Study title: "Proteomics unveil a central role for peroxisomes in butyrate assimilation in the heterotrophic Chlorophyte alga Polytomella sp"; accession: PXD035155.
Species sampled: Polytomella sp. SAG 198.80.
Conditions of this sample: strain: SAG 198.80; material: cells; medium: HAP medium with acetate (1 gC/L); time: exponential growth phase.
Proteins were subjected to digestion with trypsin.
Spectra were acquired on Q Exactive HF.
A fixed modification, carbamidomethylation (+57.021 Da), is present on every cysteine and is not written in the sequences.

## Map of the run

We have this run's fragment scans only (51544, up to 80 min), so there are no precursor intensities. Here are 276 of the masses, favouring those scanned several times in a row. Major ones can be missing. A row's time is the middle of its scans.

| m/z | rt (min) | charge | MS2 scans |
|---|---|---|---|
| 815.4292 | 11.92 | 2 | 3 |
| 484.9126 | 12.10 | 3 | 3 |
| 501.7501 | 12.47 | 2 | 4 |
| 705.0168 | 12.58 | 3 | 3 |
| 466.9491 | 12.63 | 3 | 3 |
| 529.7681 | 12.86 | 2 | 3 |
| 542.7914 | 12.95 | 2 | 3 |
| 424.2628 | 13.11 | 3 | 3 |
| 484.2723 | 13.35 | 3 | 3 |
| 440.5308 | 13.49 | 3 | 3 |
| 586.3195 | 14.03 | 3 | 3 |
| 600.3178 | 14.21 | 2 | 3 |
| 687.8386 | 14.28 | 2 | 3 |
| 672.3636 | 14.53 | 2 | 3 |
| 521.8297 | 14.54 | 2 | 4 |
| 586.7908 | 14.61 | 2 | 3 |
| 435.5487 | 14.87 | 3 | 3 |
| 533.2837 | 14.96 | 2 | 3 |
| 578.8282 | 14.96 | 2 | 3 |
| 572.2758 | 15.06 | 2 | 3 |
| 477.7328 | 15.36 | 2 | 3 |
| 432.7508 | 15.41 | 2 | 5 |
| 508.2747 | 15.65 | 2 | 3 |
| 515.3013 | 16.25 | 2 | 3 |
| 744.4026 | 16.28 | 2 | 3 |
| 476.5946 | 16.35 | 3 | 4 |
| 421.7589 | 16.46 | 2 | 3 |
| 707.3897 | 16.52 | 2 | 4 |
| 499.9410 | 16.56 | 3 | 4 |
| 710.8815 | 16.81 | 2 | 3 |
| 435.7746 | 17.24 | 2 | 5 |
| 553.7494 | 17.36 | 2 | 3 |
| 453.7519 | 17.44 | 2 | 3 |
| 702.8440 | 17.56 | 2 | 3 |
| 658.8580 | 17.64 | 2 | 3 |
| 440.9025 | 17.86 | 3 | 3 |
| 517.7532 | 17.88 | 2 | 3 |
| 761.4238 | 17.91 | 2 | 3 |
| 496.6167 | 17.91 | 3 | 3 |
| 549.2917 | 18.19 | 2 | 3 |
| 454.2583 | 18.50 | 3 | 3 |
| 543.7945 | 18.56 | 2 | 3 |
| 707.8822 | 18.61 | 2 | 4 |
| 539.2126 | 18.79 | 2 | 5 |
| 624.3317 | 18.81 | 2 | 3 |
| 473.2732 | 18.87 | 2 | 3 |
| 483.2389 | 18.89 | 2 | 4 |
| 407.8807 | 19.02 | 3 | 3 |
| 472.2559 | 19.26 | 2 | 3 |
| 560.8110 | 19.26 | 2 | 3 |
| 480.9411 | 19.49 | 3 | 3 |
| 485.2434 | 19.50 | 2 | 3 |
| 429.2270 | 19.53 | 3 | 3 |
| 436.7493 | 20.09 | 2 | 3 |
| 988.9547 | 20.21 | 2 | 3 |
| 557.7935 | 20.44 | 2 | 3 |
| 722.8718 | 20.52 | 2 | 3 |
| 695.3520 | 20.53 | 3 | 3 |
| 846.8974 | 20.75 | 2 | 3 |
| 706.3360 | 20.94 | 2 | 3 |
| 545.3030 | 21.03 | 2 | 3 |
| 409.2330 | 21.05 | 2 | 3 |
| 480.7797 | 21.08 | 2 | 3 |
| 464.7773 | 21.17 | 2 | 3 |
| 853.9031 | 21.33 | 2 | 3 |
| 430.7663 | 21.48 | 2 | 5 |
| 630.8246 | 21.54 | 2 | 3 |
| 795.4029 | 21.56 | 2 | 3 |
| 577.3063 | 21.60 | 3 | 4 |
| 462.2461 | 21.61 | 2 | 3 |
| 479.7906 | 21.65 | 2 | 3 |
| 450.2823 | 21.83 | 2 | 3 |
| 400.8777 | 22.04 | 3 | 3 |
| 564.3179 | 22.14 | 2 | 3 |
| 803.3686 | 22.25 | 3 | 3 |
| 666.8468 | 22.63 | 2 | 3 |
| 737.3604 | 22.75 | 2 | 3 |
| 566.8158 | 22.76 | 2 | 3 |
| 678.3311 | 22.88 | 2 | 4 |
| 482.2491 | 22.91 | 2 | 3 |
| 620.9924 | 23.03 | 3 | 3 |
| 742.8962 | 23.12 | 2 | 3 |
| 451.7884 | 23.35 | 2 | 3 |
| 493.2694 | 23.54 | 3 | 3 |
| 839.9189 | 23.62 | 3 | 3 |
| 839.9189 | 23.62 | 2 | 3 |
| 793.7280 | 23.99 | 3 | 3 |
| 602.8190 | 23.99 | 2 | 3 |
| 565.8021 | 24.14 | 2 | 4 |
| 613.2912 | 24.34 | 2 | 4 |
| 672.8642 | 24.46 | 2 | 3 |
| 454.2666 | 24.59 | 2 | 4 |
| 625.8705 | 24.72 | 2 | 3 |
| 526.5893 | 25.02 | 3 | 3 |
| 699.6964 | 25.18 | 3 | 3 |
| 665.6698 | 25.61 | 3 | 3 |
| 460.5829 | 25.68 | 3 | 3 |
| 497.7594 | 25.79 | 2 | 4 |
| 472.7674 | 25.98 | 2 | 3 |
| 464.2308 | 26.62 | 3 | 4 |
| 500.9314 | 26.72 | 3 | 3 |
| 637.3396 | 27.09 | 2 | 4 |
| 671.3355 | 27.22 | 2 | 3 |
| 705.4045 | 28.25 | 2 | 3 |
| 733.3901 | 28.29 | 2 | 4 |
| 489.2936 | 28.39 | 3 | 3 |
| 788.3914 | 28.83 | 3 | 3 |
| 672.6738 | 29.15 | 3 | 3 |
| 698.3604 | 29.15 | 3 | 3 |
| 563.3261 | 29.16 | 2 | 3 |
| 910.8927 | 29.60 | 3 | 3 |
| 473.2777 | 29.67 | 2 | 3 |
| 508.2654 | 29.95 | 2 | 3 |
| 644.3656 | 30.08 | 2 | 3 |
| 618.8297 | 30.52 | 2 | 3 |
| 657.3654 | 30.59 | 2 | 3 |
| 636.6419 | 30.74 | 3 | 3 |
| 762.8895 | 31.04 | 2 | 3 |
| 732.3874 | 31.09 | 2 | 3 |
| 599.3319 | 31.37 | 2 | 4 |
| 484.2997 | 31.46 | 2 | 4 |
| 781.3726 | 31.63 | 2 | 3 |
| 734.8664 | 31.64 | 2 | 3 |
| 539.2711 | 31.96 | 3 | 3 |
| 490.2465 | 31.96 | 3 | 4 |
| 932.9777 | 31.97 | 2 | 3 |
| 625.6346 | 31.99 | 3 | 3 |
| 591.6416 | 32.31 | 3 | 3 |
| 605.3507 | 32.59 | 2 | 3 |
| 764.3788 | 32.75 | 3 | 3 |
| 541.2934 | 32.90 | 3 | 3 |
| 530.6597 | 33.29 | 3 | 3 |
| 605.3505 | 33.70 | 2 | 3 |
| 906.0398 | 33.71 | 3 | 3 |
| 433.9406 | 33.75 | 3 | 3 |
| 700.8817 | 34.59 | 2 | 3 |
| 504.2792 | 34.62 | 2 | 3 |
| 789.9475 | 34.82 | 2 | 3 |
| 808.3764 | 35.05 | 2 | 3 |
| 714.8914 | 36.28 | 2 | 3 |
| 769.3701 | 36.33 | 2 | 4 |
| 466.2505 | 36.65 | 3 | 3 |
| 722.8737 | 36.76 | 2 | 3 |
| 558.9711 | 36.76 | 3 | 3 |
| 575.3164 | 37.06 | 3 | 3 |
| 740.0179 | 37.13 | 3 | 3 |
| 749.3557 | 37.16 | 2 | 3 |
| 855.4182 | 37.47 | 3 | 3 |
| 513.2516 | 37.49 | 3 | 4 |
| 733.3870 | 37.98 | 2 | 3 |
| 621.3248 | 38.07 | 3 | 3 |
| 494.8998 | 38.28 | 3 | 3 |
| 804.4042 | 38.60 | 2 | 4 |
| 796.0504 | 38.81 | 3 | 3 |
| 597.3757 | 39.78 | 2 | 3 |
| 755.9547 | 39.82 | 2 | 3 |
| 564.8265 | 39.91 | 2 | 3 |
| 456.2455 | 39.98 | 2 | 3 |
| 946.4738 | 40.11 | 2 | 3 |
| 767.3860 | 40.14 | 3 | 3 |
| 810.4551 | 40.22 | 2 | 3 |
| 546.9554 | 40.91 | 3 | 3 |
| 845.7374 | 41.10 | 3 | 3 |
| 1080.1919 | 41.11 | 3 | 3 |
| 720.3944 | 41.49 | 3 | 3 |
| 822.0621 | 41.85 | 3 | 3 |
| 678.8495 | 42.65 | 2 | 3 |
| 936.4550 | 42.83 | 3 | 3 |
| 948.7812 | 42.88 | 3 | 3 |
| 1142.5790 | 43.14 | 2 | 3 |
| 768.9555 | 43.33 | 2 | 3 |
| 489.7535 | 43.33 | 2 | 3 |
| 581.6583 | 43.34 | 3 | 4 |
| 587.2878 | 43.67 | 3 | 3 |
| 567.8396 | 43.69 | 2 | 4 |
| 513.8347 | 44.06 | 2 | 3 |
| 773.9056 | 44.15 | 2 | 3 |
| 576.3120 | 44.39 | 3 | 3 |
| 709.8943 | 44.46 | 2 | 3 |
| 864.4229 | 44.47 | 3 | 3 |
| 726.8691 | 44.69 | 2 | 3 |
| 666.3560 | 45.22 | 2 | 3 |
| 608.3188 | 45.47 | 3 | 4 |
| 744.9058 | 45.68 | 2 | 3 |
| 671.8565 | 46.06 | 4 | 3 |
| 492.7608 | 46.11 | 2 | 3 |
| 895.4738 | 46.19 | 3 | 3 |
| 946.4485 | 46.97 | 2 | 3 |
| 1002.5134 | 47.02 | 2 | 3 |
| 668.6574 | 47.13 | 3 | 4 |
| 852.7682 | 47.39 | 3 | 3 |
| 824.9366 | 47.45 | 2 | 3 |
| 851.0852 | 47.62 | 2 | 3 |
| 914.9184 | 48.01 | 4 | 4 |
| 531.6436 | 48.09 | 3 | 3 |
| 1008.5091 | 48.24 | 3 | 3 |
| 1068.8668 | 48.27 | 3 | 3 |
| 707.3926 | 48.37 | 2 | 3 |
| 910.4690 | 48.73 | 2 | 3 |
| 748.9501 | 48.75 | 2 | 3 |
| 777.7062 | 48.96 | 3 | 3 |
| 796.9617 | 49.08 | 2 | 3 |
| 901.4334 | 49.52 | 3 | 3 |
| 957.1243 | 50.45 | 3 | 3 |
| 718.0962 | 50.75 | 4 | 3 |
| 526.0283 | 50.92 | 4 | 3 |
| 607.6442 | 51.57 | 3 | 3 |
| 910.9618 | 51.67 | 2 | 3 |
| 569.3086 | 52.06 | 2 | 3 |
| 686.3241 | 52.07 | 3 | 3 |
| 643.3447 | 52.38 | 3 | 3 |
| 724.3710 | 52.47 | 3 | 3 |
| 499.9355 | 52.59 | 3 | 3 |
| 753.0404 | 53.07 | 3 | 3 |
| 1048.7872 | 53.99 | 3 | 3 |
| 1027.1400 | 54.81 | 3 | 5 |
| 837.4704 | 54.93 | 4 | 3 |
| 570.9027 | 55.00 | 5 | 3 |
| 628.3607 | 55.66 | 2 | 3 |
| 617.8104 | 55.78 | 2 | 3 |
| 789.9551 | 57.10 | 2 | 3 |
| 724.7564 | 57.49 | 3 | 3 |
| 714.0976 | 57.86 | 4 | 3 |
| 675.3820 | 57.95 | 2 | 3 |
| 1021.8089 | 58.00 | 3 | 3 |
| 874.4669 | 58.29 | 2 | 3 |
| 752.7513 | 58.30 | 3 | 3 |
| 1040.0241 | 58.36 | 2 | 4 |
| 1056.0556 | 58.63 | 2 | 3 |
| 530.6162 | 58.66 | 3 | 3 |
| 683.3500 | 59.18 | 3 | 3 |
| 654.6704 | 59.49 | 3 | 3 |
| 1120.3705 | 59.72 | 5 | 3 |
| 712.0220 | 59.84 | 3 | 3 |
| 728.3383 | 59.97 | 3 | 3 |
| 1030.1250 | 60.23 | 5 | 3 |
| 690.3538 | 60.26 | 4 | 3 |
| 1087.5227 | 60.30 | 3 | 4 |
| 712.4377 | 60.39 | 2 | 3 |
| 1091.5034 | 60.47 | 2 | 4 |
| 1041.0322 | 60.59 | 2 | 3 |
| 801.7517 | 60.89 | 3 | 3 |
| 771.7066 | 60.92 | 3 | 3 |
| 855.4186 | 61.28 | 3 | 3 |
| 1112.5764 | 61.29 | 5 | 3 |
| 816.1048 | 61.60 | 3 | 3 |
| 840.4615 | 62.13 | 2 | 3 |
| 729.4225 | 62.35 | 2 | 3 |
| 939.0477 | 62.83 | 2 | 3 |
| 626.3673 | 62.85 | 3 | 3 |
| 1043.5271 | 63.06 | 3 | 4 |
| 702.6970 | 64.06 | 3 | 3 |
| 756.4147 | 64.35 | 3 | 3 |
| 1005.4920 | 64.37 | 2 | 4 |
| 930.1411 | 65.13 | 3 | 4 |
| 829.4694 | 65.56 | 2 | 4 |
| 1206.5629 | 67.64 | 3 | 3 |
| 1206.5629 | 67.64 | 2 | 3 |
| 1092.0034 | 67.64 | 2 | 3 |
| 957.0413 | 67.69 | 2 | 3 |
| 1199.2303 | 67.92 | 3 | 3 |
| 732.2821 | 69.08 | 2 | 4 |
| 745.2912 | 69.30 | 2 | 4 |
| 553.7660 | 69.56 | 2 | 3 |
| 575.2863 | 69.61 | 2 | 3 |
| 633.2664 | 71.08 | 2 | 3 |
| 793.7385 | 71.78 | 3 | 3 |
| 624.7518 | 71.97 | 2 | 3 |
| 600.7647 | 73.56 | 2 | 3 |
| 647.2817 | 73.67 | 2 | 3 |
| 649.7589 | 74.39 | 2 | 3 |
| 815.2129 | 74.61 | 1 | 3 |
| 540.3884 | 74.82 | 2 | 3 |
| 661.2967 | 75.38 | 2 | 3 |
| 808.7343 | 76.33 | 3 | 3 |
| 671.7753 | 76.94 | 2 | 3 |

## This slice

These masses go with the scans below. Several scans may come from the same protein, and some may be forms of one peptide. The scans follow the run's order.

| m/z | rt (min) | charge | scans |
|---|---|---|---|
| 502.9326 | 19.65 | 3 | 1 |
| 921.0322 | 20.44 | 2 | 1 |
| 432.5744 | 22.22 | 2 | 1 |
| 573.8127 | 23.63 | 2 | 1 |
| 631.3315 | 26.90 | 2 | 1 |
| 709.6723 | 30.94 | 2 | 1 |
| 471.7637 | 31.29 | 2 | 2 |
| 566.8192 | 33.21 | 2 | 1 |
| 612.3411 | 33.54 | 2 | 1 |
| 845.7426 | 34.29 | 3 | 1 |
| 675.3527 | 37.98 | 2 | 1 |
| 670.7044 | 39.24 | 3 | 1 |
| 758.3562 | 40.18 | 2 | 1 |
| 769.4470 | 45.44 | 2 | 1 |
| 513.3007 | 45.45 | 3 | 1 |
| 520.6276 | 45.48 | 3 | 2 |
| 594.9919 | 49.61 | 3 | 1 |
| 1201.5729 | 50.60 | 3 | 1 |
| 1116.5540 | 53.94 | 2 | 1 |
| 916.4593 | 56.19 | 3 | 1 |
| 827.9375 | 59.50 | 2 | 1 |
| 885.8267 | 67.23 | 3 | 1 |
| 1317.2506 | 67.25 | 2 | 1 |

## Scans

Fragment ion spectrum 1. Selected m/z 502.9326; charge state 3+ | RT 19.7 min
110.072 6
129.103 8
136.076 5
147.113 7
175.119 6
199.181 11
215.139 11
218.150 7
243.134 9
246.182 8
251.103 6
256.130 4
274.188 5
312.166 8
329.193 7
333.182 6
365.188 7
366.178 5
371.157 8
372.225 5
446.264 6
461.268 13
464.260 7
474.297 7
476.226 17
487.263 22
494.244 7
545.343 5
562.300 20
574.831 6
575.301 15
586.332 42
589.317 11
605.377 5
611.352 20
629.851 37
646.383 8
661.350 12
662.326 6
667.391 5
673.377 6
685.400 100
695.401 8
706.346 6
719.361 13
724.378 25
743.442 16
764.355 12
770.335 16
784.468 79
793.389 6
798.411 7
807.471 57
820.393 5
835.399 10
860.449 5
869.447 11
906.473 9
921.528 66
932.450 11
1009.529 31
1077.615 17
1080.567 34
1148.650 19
Peak annotations:
mz,ion
147.113,y1+
246.182,y2+
474.297,y4+
611.352,y5+
807.471,y7+
1009.529,y9+
1080.567,y10+
589.317,y11++
243.134,b2+
129.103,y1-H2O+
215.139,a2+
256.130,internal SPA
366.178,internal HLD
371.157,internal PASD
562.300,internal PVHLD
110.072,Imm-H
Sequence: IESPASDPVHLDVK (very high)
Probably co-isolated: ILQAGVHVVVGTPGR [z=3] - y1+ 175.119, y3+ 329.193, y5+ 487.263, y6+ 586.332, y7+ 685.400, y8+ 784.468, y9+ 921.528, y11+ 1077.615, y12+ 1148.650

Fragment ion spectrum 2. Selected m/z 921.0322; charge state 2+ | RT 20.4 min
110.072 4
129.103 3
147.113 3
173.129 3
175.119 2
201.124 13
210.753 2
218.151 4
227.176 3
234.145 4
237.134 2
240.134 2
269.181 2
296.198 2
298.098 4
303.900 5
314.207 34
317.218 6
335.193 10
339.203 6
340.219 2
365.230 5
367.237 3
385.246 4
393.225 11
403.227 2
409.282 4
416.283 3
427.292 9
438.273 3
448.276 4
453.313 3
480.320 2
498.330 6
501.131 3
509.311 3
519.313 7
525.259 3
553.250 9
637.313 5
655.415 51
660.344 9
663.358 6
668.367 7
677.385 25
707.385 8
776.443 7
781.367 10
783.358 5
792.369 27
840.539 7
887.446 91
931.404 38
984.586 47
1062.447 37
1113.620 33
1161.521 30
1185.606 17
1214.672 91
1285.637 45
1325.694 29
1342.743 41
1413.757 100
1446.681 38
Peak annotations:
mz,ion
147.113,y1+
218.151,y2+
317.218,y3+
416.283,y4+
655.415,y7+
840.539,y9+
984.586,y11+
1113.620,y12+
1214.672,y13+
1342.743,y14+
1413.757,y15+
707.385,y15++
201.124,b2+
314.207,b3+
427.292,b4+
498.330,b5+
129.103,y1-H2O+
1325.694,y14-NH3+
663.358,y14-NH3++
296.198,b3-H2O+
409.282,b4-H2O+
480.320,b5-H2O+
668.367,b14-H2O++
173.129,a2+
227.176,internal LL
240.134,internal PAA
339.203,internal PAAV
438.273,internal PAAVV
509.311,internal PAAVVA
Sequence: SLLLAQTEGSGKPAAVVAK selected as M+1 (very high)

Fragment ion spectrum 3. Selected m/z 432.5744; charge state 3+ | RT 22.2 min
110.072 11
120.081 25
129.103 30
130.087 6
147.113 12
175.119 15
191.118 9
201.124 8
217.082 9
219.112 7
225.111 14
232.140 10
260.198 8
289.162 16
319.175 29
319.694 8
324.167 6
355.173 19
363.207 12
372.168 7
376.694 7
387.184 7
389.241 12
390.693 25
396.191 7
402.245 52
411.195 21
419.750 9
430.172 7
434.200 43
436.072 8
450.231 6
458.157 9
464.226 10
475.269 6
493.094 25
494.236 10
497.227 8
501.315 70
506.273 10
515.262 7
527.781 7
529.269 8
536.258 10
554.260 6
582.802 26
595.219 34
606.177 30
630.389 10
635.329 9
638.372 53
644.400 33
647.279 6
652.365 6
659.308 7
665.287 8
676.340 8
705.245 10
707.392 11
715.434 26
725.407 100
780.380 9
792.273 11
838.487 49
Peak annotations:
mz,ion
175.119,y1+
232.140,y2+
289.162,y3+
402.245,y4+
501.315,y5+
638.372,y6+
319.694,y6++
725.407,y7+
363.207,y7++
838.487,y8+
419.750,y8++
527.781,y10++
707.392,y7-H2O+
475.269,y9-H2O++
201.124,internal LS
217.082,internal SE
324.167,internal SHV
110.072,Imm-H
Sequence: LQSELSHVLGGR (very high)

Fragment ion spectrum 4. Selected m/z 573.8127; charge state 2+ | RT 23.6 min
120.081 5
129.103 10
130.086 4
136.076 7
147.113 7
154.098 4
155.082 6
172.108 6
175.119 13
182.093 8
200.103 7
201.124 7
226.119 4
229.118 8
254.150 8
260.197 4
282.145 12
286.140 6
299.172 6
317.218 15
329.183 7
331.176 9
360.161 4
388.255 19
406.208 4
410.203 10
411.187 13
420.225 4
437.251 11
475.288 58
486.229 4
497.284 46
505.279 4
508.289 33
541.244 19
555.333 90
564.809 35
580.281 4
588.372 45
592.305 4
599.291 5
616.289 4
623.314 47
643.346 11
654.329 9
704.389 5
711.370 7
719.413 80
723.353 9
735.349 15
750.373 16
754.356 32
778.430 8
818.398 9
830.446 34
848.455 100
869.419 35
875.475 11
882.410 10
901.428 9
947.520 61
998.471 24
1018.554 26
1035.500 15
Peak annotations:
mz,ion
147.113,y1+
260.197,y2+
317.218,y3+
388.255,y4+
588.372,y6+
719.413,y7+
848.455,y8+
947.520,y9+
1018.554,y10+
200.103,b2+
299.172,b3+
129.103,y1-H2O+
130.086,y1-NH3+
830.446,y8-H2O+
182.093,b2-H2O+
282.145,b3-NH3+
410.203,b4-H2O+
411.187,b4-NH3+
541.244,b5-H2O+
869.419,b9-H2O+
172.108,a2+
564.809,precursor-H2O++
201.124,internal VT
229.118,internal VE
329.183,internal VTAG
360.161,internal VEM
Sequence: QAVEMVTAGLK (very high)

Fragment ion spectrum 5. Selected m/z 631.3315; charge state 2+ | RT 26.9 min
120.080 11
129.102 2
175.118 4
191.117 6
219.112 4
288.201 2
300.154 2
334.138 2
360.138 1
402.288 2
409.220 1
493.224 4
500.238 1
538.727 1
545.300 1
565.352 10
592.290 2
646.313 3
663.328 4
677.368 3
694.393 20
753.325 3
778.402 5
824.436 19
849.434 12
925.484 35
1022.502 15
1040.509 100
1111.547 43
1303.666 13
Peak annotations:
mz,ion
493.224,y5+
592.290,y6+
663.328,y7+
849.434,y9+
300.154,b3+
129.102,y1-H2O+
Sequence: DALLSVAVSSDGK (high)

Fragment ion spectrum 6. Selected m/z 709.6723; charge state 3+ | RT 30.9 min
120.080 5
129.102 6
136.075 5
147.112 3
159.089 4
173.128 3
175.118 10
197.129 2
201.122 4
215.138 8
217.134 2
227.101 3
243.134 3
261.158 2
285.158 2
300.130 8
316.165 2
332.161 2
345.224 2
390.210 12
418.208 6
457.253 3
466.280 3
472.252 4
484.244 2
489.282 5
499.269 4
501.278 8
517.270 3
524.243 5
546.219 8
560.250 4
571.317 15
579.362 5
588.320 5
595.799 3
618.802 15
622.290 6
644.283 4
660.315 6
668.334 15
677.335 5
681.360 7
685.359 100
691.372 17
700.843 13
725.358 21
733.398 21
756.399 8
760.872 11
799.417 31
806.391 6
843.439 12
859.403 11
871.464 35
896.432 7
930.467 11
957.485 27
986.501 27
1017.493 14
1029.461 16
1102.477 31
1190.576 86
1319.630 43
Peak annotations:
mz,ion
175.118,y1+
501.278,y5+
588.320,y6+
685.359,y7+
756.399,y8+
843.439,y9+
930.467,y10+
1017.493,y11+
418.208,b5+
517.270,b6+
484.244,y5-NH3+
668.334,y7-NH3+
499.269,b6-H2O+
390.210,a5+
489.282,a6+
332.161,internal PFS
120.080,Imm-F
Sequence: GGFVGVPFSSSSSSSAPSPSAAR selected as M+1 (high)

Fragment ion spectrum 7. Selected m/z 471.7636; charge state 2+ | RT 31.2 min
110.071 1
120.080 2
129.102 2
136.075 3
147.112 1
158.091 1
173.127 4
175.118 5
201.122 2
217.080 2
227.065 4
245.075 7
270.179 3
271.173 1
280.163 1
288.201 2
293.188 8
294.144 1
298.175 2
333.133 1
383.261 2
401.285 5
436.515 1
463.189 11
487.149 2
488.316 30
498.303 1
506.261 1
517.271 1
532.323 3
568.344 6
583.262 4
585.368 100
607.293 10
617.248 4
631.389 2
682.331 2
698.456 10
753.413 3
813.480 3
Peak annotations:
mz,ion
175.118,y1+
288.201,y2+
401.285,y3+
488.316,y4+
585.368,y5+
293.188,y5++
698.456,y6+
813.480,y7+
245.075,b2+
158.091,y1-NH3+
271.173,y2-NH3+
568.344,y5-NH3+
227.065,b2-H2O+
217.080,a2+
173.127,internal SL-CO
201.122,internal SL
280.163,internal LPS-H2O
298.175,internal LPS
Sequence: EDLPSLLR (very high)

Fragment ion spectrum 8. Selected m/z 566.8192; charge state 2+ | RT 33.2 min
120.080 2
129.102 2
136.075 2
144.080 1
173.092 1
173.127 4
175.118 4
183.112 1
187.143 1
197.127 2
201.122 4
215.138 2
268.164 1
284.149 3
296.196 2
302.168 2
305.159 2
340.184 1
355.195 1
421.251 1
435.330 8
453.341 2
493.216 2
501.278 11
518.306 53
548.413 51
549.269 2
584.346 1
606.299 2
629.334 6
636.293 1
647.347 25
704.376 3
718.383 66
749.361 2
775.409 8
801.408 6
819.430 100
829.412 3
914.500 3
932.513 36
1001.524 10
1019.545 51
Peak annotations:
mz,ion
175.118,y1+
421.251,y3+
518.306,y4+
647.347,y5+
718.383,y6+
819.430,y7+
932.513,y8+
1019.545,y9+
201.122,b2+
305.159,y2-NH3+
501.278,y4-NH3+
629.334,y5-H2O+
914.500,y8-H2O+
183.112,b2-H2O+
296.196,b3-H2O+
173.127,a2+
173.092,internal TA
187.143,internal LT-CO
197.127,internal PV
215.138,internal LT
302.168,internal SLT
120.080,Imm-F
Sequence: LSLTAEPVFR (very high)

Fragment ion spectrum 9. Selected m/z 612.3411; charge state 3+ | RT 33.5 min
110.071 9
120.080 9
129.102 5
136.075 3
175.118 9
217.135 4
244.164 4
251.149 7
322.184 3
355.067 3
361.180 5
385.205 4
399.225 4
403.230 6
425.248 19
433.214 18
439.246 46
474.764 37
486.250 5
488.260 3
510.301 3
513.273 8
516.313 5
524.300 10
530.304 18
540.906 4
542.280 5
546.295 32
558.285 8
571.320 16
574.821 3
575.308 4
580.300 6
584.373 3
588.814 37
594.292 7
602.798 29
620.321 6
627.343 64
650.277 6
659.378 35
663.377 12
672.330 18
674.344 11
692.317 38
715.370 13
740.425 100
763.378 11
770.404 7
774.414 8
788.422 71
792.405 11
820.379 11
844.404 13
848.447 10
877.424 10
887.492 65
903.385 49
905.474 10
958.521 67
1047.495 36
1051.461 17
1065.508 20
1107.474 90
Peak annotations:
mz,ion
175.118,y1+
433.214,y5+
546.295,y6+
659.378,y7+
788.422,y8+
887.492,y9+
958.521,y10+
627.343,b5+
740.425,b6+
439.246,b7++
474.764,b8++
524.300,b9++
588.814,b10++
770.404,y8-H2O+
774.414,y15-H2O++
580.300,b10-NH3++
251.149,internal LH
322.184,internal LHA
110.071,Imm-H
Sequence: IRLEDLHAVEIIGGGSR (very high)

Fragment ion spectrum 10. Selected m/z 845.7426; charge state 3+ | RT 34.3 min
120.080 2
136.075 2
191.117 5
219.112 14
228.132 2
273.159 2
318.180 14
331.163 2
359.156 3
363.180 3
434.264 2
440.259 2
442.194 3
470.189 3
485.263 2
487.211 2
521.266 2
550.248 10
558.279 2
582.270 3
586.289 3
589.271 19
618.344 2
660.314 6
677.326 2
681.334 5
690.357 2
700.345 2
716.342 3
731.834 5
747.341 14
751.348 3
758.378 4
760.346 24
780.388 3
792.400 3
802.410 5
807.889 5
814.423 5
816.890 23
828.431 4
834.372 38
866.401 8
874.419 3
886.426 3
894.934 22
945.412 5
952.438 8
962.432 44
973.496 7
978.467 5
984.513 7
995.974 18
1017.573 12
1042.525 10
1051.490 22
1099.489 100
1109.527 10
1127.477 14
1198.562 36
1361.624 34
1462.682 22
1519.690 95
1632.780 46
Peak annotations:
mz,ion
363.180,y3+
589.271,y5+
660.314,y6+
747.341,y7+
834.372,y8+
962.432,y9+
1099.489,y10+
550.248,y10++
1198.562,y11+
1361.624,y12+
1462.682,y13+
731.834,y13++
1519.690,y14+
760.346,y14++
1632.780,y15+
816.890,y15++
952.438,y18++
995.974,y19++
1109.527,y21++
219.112,b2+
318.180,b3+
894.934,b17++
945.412,y9-NH3+
751.348,y14-H2O++
807.889,y15-H2O++
1051.490,y20-NH3++
886.426,b9-NH3+
191.117,a2+
228.132,internal VQ
359.156,internal SDGV
120.080,Imm-F
136.075,Imm-Y
Sequence: AFVVQSDGVIGTYVHQSSAPEMGR (very high)

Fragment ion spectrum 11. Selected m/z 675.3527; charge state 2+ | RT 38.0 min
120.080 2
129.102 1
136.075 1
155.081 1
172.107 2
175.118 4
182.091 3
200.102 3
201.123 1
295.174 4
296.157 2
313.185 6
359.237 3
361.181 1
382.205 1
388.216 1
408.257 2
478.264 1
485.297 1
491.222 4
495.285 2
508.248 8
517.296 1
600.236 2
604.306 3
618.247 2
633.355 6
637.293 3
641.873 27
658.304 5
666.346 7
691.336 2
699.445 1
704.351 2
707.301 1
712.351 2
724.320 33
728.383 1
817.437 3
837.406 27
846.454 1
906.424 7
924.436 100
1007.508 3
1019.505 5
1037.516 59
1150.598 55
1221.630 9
Peak annotations:
mz,ion
175.118,y1+
361.181,y3+
508.248,y4+
637.293,y5+
724.320,y6+
837.406,y7+
924.436,y8+
1037.516,y9+
1150.598,y10+
1221.630,y11+
200.102,b2+
313.185,b3+
491.222,y4-NH3+
707.301,y6-NH3+
906.424,y8-H2O+
1019.505,y9-H2O+
182.091,b2-H2O+
295.174,b3-H2O+
296.157,b3-NH3+
408.257,b4-H2O+
495.285,b5-H2O+
172.107,a2+
666.346,precursor-H2O++
201.123,internal LS
120.080,Imm-F
Sequence: QALLSISEFGER (very high)

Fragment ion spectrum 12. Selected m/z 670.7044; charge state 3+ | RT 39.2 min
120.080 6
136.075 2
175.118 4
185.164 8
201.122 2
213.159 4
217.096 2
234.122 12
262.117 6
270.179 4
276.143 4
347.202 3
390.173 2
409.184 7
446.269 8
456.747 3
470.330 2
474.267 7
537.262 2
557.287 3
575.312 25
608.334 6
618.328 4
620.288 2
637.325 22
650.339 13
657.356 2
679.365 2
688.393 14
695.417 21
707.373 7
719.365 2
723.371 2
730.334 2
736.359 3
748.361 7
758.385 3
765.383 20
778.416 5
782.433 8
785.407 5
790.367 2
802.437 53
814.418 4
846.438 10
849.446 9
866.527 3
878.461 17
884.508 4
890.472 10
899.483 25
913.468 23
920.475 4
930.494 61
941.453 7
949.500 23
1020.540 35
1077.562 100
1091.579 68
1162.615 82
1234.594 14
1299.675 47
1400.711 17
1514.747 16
Peak annotations:
mz,ion
175.118,y1+
474.267,y4+
637.325,y5+
765.383,y6+
878.461,y7+
949.500,y8+
1020.540,y9+
1091.579,y10+
1162.615,y11+
1299.675,y12+
650.339,y12++
1400.711,y13+
1514.747,y14+
814.418,y15++
899.483,y17++
213.159,b2+
270.179,b3+
748.361,y6-NH3+
890.472,y17-H2O++
185.164,a2+
136.075,Imm-Y
Sequence: VLGLINTHAAAALQYGIER (very high)
Probably co-isolated: NFFQNIEVATR [z=2] - b2+ 262.117, y3+ 347.202, b3+ 409.184, y4+ 446.269, y5+ 575.312, y6+ 688.393, y7+ 802.437, y8+ 930.494, y9+ 1077.562

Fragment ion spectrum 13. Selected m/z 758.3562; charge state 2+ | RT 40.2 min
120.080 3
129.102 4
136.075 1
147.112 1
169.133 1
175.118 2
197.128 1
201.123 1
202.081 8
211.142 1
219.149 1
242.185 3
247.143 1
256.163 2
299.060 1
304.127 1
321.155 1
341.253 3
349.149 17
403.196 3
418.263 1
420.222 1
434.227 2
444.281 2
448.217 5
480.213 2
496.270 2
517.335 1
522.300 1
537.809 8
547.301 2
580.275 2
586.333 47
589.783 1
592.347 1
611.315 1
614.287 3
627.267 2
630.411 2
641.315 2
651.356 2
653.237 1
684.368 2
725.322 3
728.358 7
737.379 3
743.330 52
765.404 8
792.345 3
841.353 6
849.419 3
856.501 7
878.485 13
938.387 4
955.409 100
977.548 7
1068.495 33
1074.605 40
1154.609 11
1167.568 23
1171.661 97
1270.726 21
Peak annotations:
mz,ion
614.287,y4+
743.330,y5+
955.409,y7+
1068.495,y8+
1167.568,y9+
202.081,b2+
349.149,b3+
448.217,b4+
725.322,y5-H2O+
938.387,y7-NH3+
321.155,a3+
420.222,a4+
211.142,internal IP
219.149,internal FV-CO
247.143,internal FV
627.267,internal PDERE
120.080,Imm-F
136.075,Imm-Y
Sequence: SNFVIPDEREFY (very high)

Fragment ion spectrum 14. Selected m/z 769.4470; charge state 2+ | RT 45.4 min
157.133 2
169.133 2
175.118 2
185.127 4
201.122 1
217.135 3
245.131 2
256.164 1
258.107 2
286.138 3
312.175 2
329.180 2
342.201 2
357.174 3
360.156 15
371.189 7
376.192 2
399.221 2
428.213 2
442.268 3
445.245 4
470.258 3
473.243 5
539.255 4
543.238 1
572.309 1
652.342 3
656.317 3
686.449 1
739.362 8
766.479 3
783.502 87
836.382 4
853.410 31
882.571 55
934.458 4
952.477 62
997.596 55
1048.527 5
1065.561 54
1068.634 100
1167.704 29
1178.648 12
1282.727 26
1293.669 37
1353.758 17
Peak annotations:
mz,ion
175.118,y1+
686.449,y6+
783.502,y7+
882.571,y8+
997.596,y9+
1068.634,y10+
1167.704,y11+
1282.727,y12+
1353.758,y13+
185.127,b2+
256.164,b3+
371.189,b4+
470.258,b5+
656.317,b7+
766.479,y7-NH3+
157.133,a2+
258.107,internal AAD
286.138,internal ADV
357.174,internal AADV
Sequence: LAADVADVPTLIIAR (very high)
Probably co-isolated: LMDIIVNSLYSNR [z=2] - b2+ 245.131, b3+ 360.156, y3+ 376.192, y4+ 539.255, y7+ 853.410, y8+ 952.477, y9+ 1065.561, y10+ 1178.648, y11+ 1293.669

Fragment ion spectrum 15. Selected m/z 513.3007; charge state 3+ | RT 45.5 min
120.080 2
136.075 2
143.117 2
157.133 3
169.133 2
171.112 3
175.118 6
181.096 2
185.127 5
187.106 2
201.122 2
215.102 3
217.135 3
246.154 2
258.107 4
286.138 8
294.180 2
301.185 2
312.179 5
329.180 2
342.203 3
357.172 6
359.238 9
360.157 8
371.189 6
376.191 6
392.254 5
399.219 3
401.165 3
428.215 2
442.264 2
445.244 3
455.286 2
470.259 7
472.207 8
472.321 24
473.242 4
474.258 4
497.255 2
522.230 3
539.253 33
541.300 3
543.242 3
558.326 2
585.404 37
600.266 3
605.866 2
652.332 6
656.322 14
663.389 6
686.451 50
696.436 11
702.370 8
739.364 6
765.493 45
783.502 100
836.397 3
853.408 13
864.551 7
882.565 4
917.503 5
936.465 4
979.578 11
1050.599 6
The same neutral mass as scan 14, in a different charge state and at about the same time. Recurring here: scan 14's b2+, b4+, b5+, b7+, y1+, y6+, y7+ and y8+.
Peak annotations:
mz,ion
175.118,y1+
246.154,y2+
359.238,y3+
472.321,y4+
585.404,y5+
686.451,y6+
783.502,y7+
392.254,y7++
882.565,y8+
185.127,b2+
371.189,b4+
470.259,b5+
541.300,b6+
656.322,b7+
765.493,y7-H2O+
864.551,y8-H2O+
979.578,y9-H2O+
157.133,a2+
442.264,a5+
143.117,internal VA-CO
171.112,internal VA
187.106,internal DV-CO
215.102,internal DV
258.107,internal AAD
286.138,internal ADV
357.172,internal AADV
401.165,internal DVAD
Sequence: LAADVADVPTLIIAR (very high)

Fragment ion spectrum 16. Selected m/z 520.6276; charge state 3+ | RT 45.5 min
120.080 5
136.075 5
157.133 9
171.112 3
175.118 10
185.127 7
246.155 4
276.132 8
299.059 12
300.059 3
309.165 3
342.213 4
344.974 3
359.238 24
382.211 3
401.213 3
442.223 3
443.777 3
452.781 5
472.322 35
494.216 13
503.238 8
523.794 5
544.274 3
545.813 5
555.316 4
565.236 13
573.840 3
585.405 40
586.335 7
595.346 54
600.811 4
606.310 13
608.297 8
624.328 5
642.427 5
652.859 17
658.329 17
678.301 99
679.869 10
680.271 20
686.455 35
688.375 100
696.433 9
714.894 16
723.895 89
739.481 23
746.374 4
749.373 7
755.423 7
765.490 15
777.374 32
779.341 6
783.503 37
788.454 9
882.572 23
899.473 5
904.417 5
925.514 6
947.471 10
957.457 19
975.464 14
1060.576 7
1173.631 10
Compared with scan 15, the neutral mass is about 21.98 Da heavier. Shared peaks include scan 15's y1+, y2+, y3+, y4+, y5+, y6+, y7+ and y8+. Shifted by that mass: scan 15's b7+ to 678.301.
Peak annotations:
mz,ion
175.118,y1+
246.155,y2+
359.238,y3+
472.322,y4+
585.405,y5+
686.455,y6+
783.503,y7+
882.572,y8+
545.813,y10++
595.346,y11++
652.859,y12++
688.375,y13++
723.895,y14++
185.127,b2+
678.301,b7+
777.374,b8+
975.464,b10+
342.213,y3-NH3+
765.490,y7-H2O+
679.869,y13-NH3++
714.894,y14-H2O++
957.457,b10-H2O+
157.133,a2+
749.373,a8+
947.471,a10+
171.112,internal VA
Sequence: LAADVADVPTLIIAR with a sodium ion in place of a proton (+21.982 Da) (unlocalised) (high)

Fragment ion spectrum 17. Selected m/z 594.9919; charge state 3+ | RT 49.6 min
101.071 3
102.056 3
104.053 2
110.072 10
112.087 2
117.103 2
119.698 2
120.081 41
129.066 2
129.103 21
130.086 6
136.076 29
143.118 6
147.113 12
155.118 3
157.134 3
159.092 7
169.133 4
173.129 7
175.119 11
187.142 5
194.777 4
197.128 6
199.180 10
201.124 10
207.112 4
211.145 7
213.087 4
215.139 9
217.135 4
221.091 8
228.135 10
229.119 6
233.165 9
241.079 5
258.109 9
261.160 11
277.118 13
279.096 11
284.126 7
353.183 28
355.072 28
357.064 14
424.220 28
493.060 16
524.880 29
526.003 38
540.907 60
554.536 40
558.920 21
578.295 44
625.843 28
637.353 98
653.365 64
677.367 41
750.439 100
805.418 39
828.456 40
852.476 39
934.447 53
Peak annotations:
mz,ion
147.113,y1+
637.353,y5+
750.439,y6+
578.295,b5+
677.367,b6+
805.418,b7+
934.447,b8+
129.103,y1-H2O+
130.086,y1-NH3+
101.071,Imm-Q
102.056,Imm-E
120.081,Imm-F
136.076,Imm-Y
Sequence: KNYATVQEVITLFEK (very high)

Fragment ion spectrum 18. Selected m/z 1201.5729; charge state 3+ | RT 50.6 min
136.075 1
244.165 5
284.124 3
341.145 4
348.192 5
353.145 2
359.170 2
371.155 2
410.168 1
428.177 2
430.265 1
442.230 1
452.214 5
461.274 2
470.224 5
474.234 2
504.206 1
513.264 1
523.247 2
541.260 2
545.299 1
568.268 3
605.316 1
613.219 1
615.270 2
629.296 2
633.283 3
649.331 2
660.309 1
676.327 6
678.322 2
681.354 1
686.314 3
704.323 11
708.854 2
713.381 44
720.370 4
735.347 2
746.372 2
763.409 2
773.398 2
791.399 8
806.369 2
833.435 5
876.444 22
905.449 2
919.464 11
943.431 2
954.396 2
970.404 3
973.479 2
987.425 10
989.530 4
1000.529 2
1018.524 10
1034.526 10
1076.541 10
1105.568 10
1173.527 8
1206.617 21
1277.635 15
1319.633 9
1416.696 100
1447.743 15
Peak annotations:
mz,ion
244.165,y2+
430.265,y4+
545.299,y5+
713.381,y7+
876.444,y8+
989.530,y9+
1319.633,y12+
1416.696,y13+
708.854,y13++
348.192,b3+
461.274,b4+
791.399,b7+
919.464,b8+
1018.524,b9+
773.398,b7-H2O+
1000.529,b9-H2O+
763.409,a7+
284.124,internal PAD
341.145,internal PDQ
371.155,internal PADS
428.177,internal PDQS
470.224,internal PADSV
504.206,internal YPDQ
541.260,internal PDQSL
704.323,internal PDQSLY
136.075,Imm-Y
Sequence: AIYLSGWQVAGDNNSAFQTYPDQSLYPADSVPK (high)

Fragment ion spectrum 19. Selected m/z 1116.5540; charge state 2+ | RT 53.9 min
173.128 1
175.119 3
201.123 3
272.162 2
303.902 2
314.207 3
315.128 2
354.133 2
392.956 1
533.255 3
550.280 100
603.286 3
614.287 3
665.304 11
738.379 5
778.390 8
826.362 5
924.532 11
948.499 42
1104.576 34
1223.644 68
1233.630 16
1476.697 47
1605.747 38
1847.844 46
Peak annotations:
mz,ion
175.119,y1+
550.280,y4+
665.304,y5+
778.390,y6+
948.499,y8+
1104.576,y10+
1233.630,y11+
1476.697,y14+
1605.747,y15+
1847.844,y18+
201.123,b2+
314.207,b3+
533.255,y4-NH3+
738.379,b8-H2O+
173.128,a2+
315.128,internal GQE
Sequence: SLLAGGQEGGEEGVGLIDPFMR (very high)

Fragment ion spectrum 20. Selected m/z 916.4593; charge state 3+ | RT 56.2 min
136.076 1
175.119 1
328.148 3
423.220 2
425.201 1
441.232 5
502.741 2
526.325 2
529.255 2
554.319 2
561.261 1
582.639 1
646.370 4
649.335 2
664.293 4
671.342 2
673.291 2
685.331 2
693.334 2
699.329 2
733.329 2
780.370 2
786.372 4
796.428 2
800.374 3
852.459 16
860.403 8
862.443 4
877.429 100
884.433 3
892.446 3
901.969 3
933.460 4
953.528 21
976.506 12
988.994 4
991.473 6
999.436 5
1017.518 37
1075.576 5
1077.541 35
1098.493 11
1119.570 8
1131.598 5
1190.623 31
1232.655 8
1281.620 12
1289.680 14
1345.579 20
Peak annotations:
mz,ion
175.119,y1+
693.334,y5+
780.370,y6+
877.429,y7+
976.506,y8+
1077.541,y9+
1190.623,y10+
1289.680,y11+
699.329,b6+
786.372,b7+
1345.579,b13+
529.255,y4-NH3+
860.403,y7-NH3+
425.201,b4-NH3+
999.436,b10-H2O+
1098.493,b11-H2O+
Sequence: QIAEEQSGSSVNDLVLTVPSFWGQR (high)

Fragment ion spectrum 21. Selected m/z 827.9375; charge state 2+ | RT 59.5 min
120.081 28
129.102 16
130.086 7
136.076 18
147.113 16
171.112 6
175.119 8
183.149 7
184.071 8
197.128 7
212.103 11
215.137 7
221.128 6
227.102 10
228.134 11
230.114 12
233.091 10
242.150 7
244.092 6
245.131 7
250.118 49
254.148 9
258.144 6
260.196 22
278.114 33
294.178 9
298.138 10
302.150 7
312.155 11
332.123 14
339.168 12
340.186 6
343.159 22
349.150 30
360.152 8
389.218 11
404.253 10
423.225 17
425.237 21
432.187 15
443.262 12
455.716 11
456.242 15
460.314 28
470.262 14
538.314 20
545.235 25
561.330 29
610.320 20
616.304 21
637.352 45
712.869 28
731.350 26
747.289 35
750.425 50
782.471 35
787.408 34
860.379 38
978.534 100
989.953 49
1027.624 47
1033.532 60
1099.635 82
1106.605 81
Against scan 17, the neutral mass is about 128.09 Da lighter. Recurring here: that scan's y1+, y5+ and y6+.
Peak annotations:
mz,ion
147.113,y1+
423.225,y3+
637.352,y5+
750.425,y6+
978.534,y8+
1106.605,y9+
278.114,b2+
349.150,b3+
129.102,y1-H2O+
130.086,y1-NH3+
258.144,y2-H2O+
332.123,b3-NH3+
432.187,b4-H2O+
250.118,a2+
456.242,internal VQEV
470.262,internal QEVI
120.081,Imm-F
136.076,Imm-Y
Sequence: NYATVQEVITLFEK (very high)

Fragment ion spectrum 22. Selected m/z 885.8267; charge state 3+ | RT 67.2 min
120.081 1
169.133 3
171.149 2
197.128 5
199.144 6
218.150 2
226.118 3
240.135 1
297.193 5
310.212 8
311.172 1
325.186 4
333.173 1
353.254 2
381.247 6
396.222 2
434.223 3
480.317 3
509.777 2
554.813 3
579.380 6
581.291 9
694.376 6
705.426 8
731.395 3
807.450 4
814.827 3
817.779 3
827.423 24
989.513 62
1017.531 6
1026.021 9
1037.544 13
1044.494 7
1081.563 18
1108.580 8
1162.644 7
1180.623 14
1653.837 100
Peak annotations: none made
Sequence: unassigned

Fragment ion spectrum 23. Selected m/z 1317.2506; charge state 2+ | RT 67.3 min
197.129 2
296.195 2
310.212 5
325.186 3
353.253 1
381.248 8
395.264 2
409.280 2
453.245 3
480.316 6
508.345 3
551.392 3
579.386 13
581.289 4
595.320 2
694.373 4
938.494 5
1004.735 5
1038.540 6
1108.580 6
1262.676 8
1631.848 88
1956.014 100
Peak annotations:
mz,ion
581.289,y5+
694.373,y6+
1108.580,y10+
1631.848,y17+
1956.014,y21+
395.264,b4+
197.129,internal VP
296.195,internal VVP
310.212,internal PVL
325.186,internal PGAV
381.248,internal PVLA
409.280,internal VPVL
453.245,internal PAAAAA
Sequence: VVVPVLAPGAVPAAAAAAATEILFTDAK (low)

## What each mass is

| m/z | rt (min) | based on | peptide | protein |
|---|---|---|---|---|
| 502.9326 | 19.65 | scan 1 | IESPASDPVHLDVK | Uncharacterized protein (A0A7S0YJX5) |
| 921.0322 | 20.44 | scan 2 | SLLLAQTEGSGKPAAVVAK selected as M+1 | EFTS |
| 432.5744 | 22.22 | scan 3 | LQSELSHVLGGR | Uncharacterized protein (A0A7S0YJX5) |
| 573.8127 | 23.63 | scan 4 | QAVEMVTAGLK | isocitrate lyase (A0A7S0UV70) |
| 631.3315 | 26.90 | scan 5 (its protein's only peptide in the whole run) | DALLSVAVSSDGK | Anaphase-promoting complex subunit 4 WD40 domain-containing protein (A0A7S0UVI2) (rests on one peptide) |
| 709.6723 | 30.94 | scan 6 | GGFVGVPFSSSSSSSAPSPSAAR selected as M+1 | Uncharacterized protein (A0A7S0YJX5) |
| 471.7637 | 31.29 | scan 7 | EDLPSLLR | PUM-HD domain-containing protein (A0A7S0V379) |
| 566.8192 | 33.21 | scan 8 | LSLTAEPVFR | Uncharacterized protein (A0A7S0YJX5) |
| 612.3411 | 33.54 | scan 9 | IRLEDLHAVEIIGGGSR | Uncharacterized protein (A0A7S0YJX5) |
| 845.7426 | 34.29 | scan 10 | AFVVQSDGVIGTYVHQSSAPEMGR | EFTS |
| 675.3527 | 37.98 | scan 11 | QALLSISEFGER | Uncharacterized protein (A0A7S0YJX5) |
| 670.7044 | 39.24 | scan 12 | VLGLINTHAAAALQYGIER | Uncharacterized protein (A0A7S0YJX5) |
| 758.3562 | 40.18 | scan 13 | SNFVIPDEREFY | Uncharacterized protein (A0A7S0Y945) |
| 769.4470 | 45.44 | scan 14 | LAADVADVPTLIIAR | isocitrate lyase (A0A7S0UV70) |
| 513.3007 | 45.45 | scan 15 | LAADVADVPTLIIAR | isocitrate lyase (A0A7S0UV70) |
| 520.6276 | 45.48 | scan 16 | LAADVADVPTLIIAR, carrying a sodium ion in place of a proton (+21.982 Da) at an undetermined site | isocitrate lyase (A0A7S0UV70) |
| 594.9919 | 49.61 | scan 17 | KNYATVQEVITLFEK | PUM-HD domain-containing protein (A0A7S0V379) |
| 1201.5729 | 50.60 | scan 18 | AIYLSGWQVAGDNNSAFQTYPDQSLYPADSVPK | isocitrate lyase (A0A7S0UV70) |
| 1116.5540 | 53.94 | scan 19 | SLLAGGQEGGEEGVGLIDPFMR | PUM-HD domain-containing protein (A0A7S0V379) |
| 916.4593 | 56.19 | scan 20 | QIAEEQSGSSVNDLVLTVPSFWGQR | Uncharacterized protein (A0A7S0YJX5) |
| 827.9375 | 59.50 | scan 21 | NYATVQEVITLFEK | PUM-HD domain-containing protein (A0A7S0V379) |
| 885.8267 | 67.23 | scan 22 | unknown | - |
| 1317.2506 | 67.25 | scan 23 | VVVPVLAPGAVPAAAAAAATEILFTDAK (uncertain) | Uncharacterized protein (A0A7S0YJX5), if the peptide is right |

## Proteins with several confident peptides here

- Scans 1, 3, 6, 8, 9, 11, 12 and 20: 8 peptides of Uncharacterized protein (PPAR00522_LOCUS10705, A0A7S0YJX5, Polytomella parva). These scans cover residues 40-64, 80-98, 271-287, 291-302, 375-388, 576-598, 732-743 and 754-763 of its 794 residues. Scan 23 may belong here too.
- Scans 2 and 10: 2 peptides of Elongation factor Ts, mitochondrial (EFTS, A0A7S0UP34, Polytomella parva). These scans cover residues 180-203 and 258-276 of its 354 residues.
- Scans 4, 14, 15, 16 and 18: 3 peptides of isocitrate lyase (PPAR00522_LOCUS6380, A0A7S0UV70, Polytomella parva). These scans cover residues 23-66 and 160-174 of its 174 residues.
- Scans 7, 17, 19 and 21: 4 peptides of PUM-HD domain-containing protein (PPAR00522_LOCUS12425, A0A7S0V379, Polytomella parva). These scans cover residues 36-50, 135-142 and 340-361 of its 498 residues.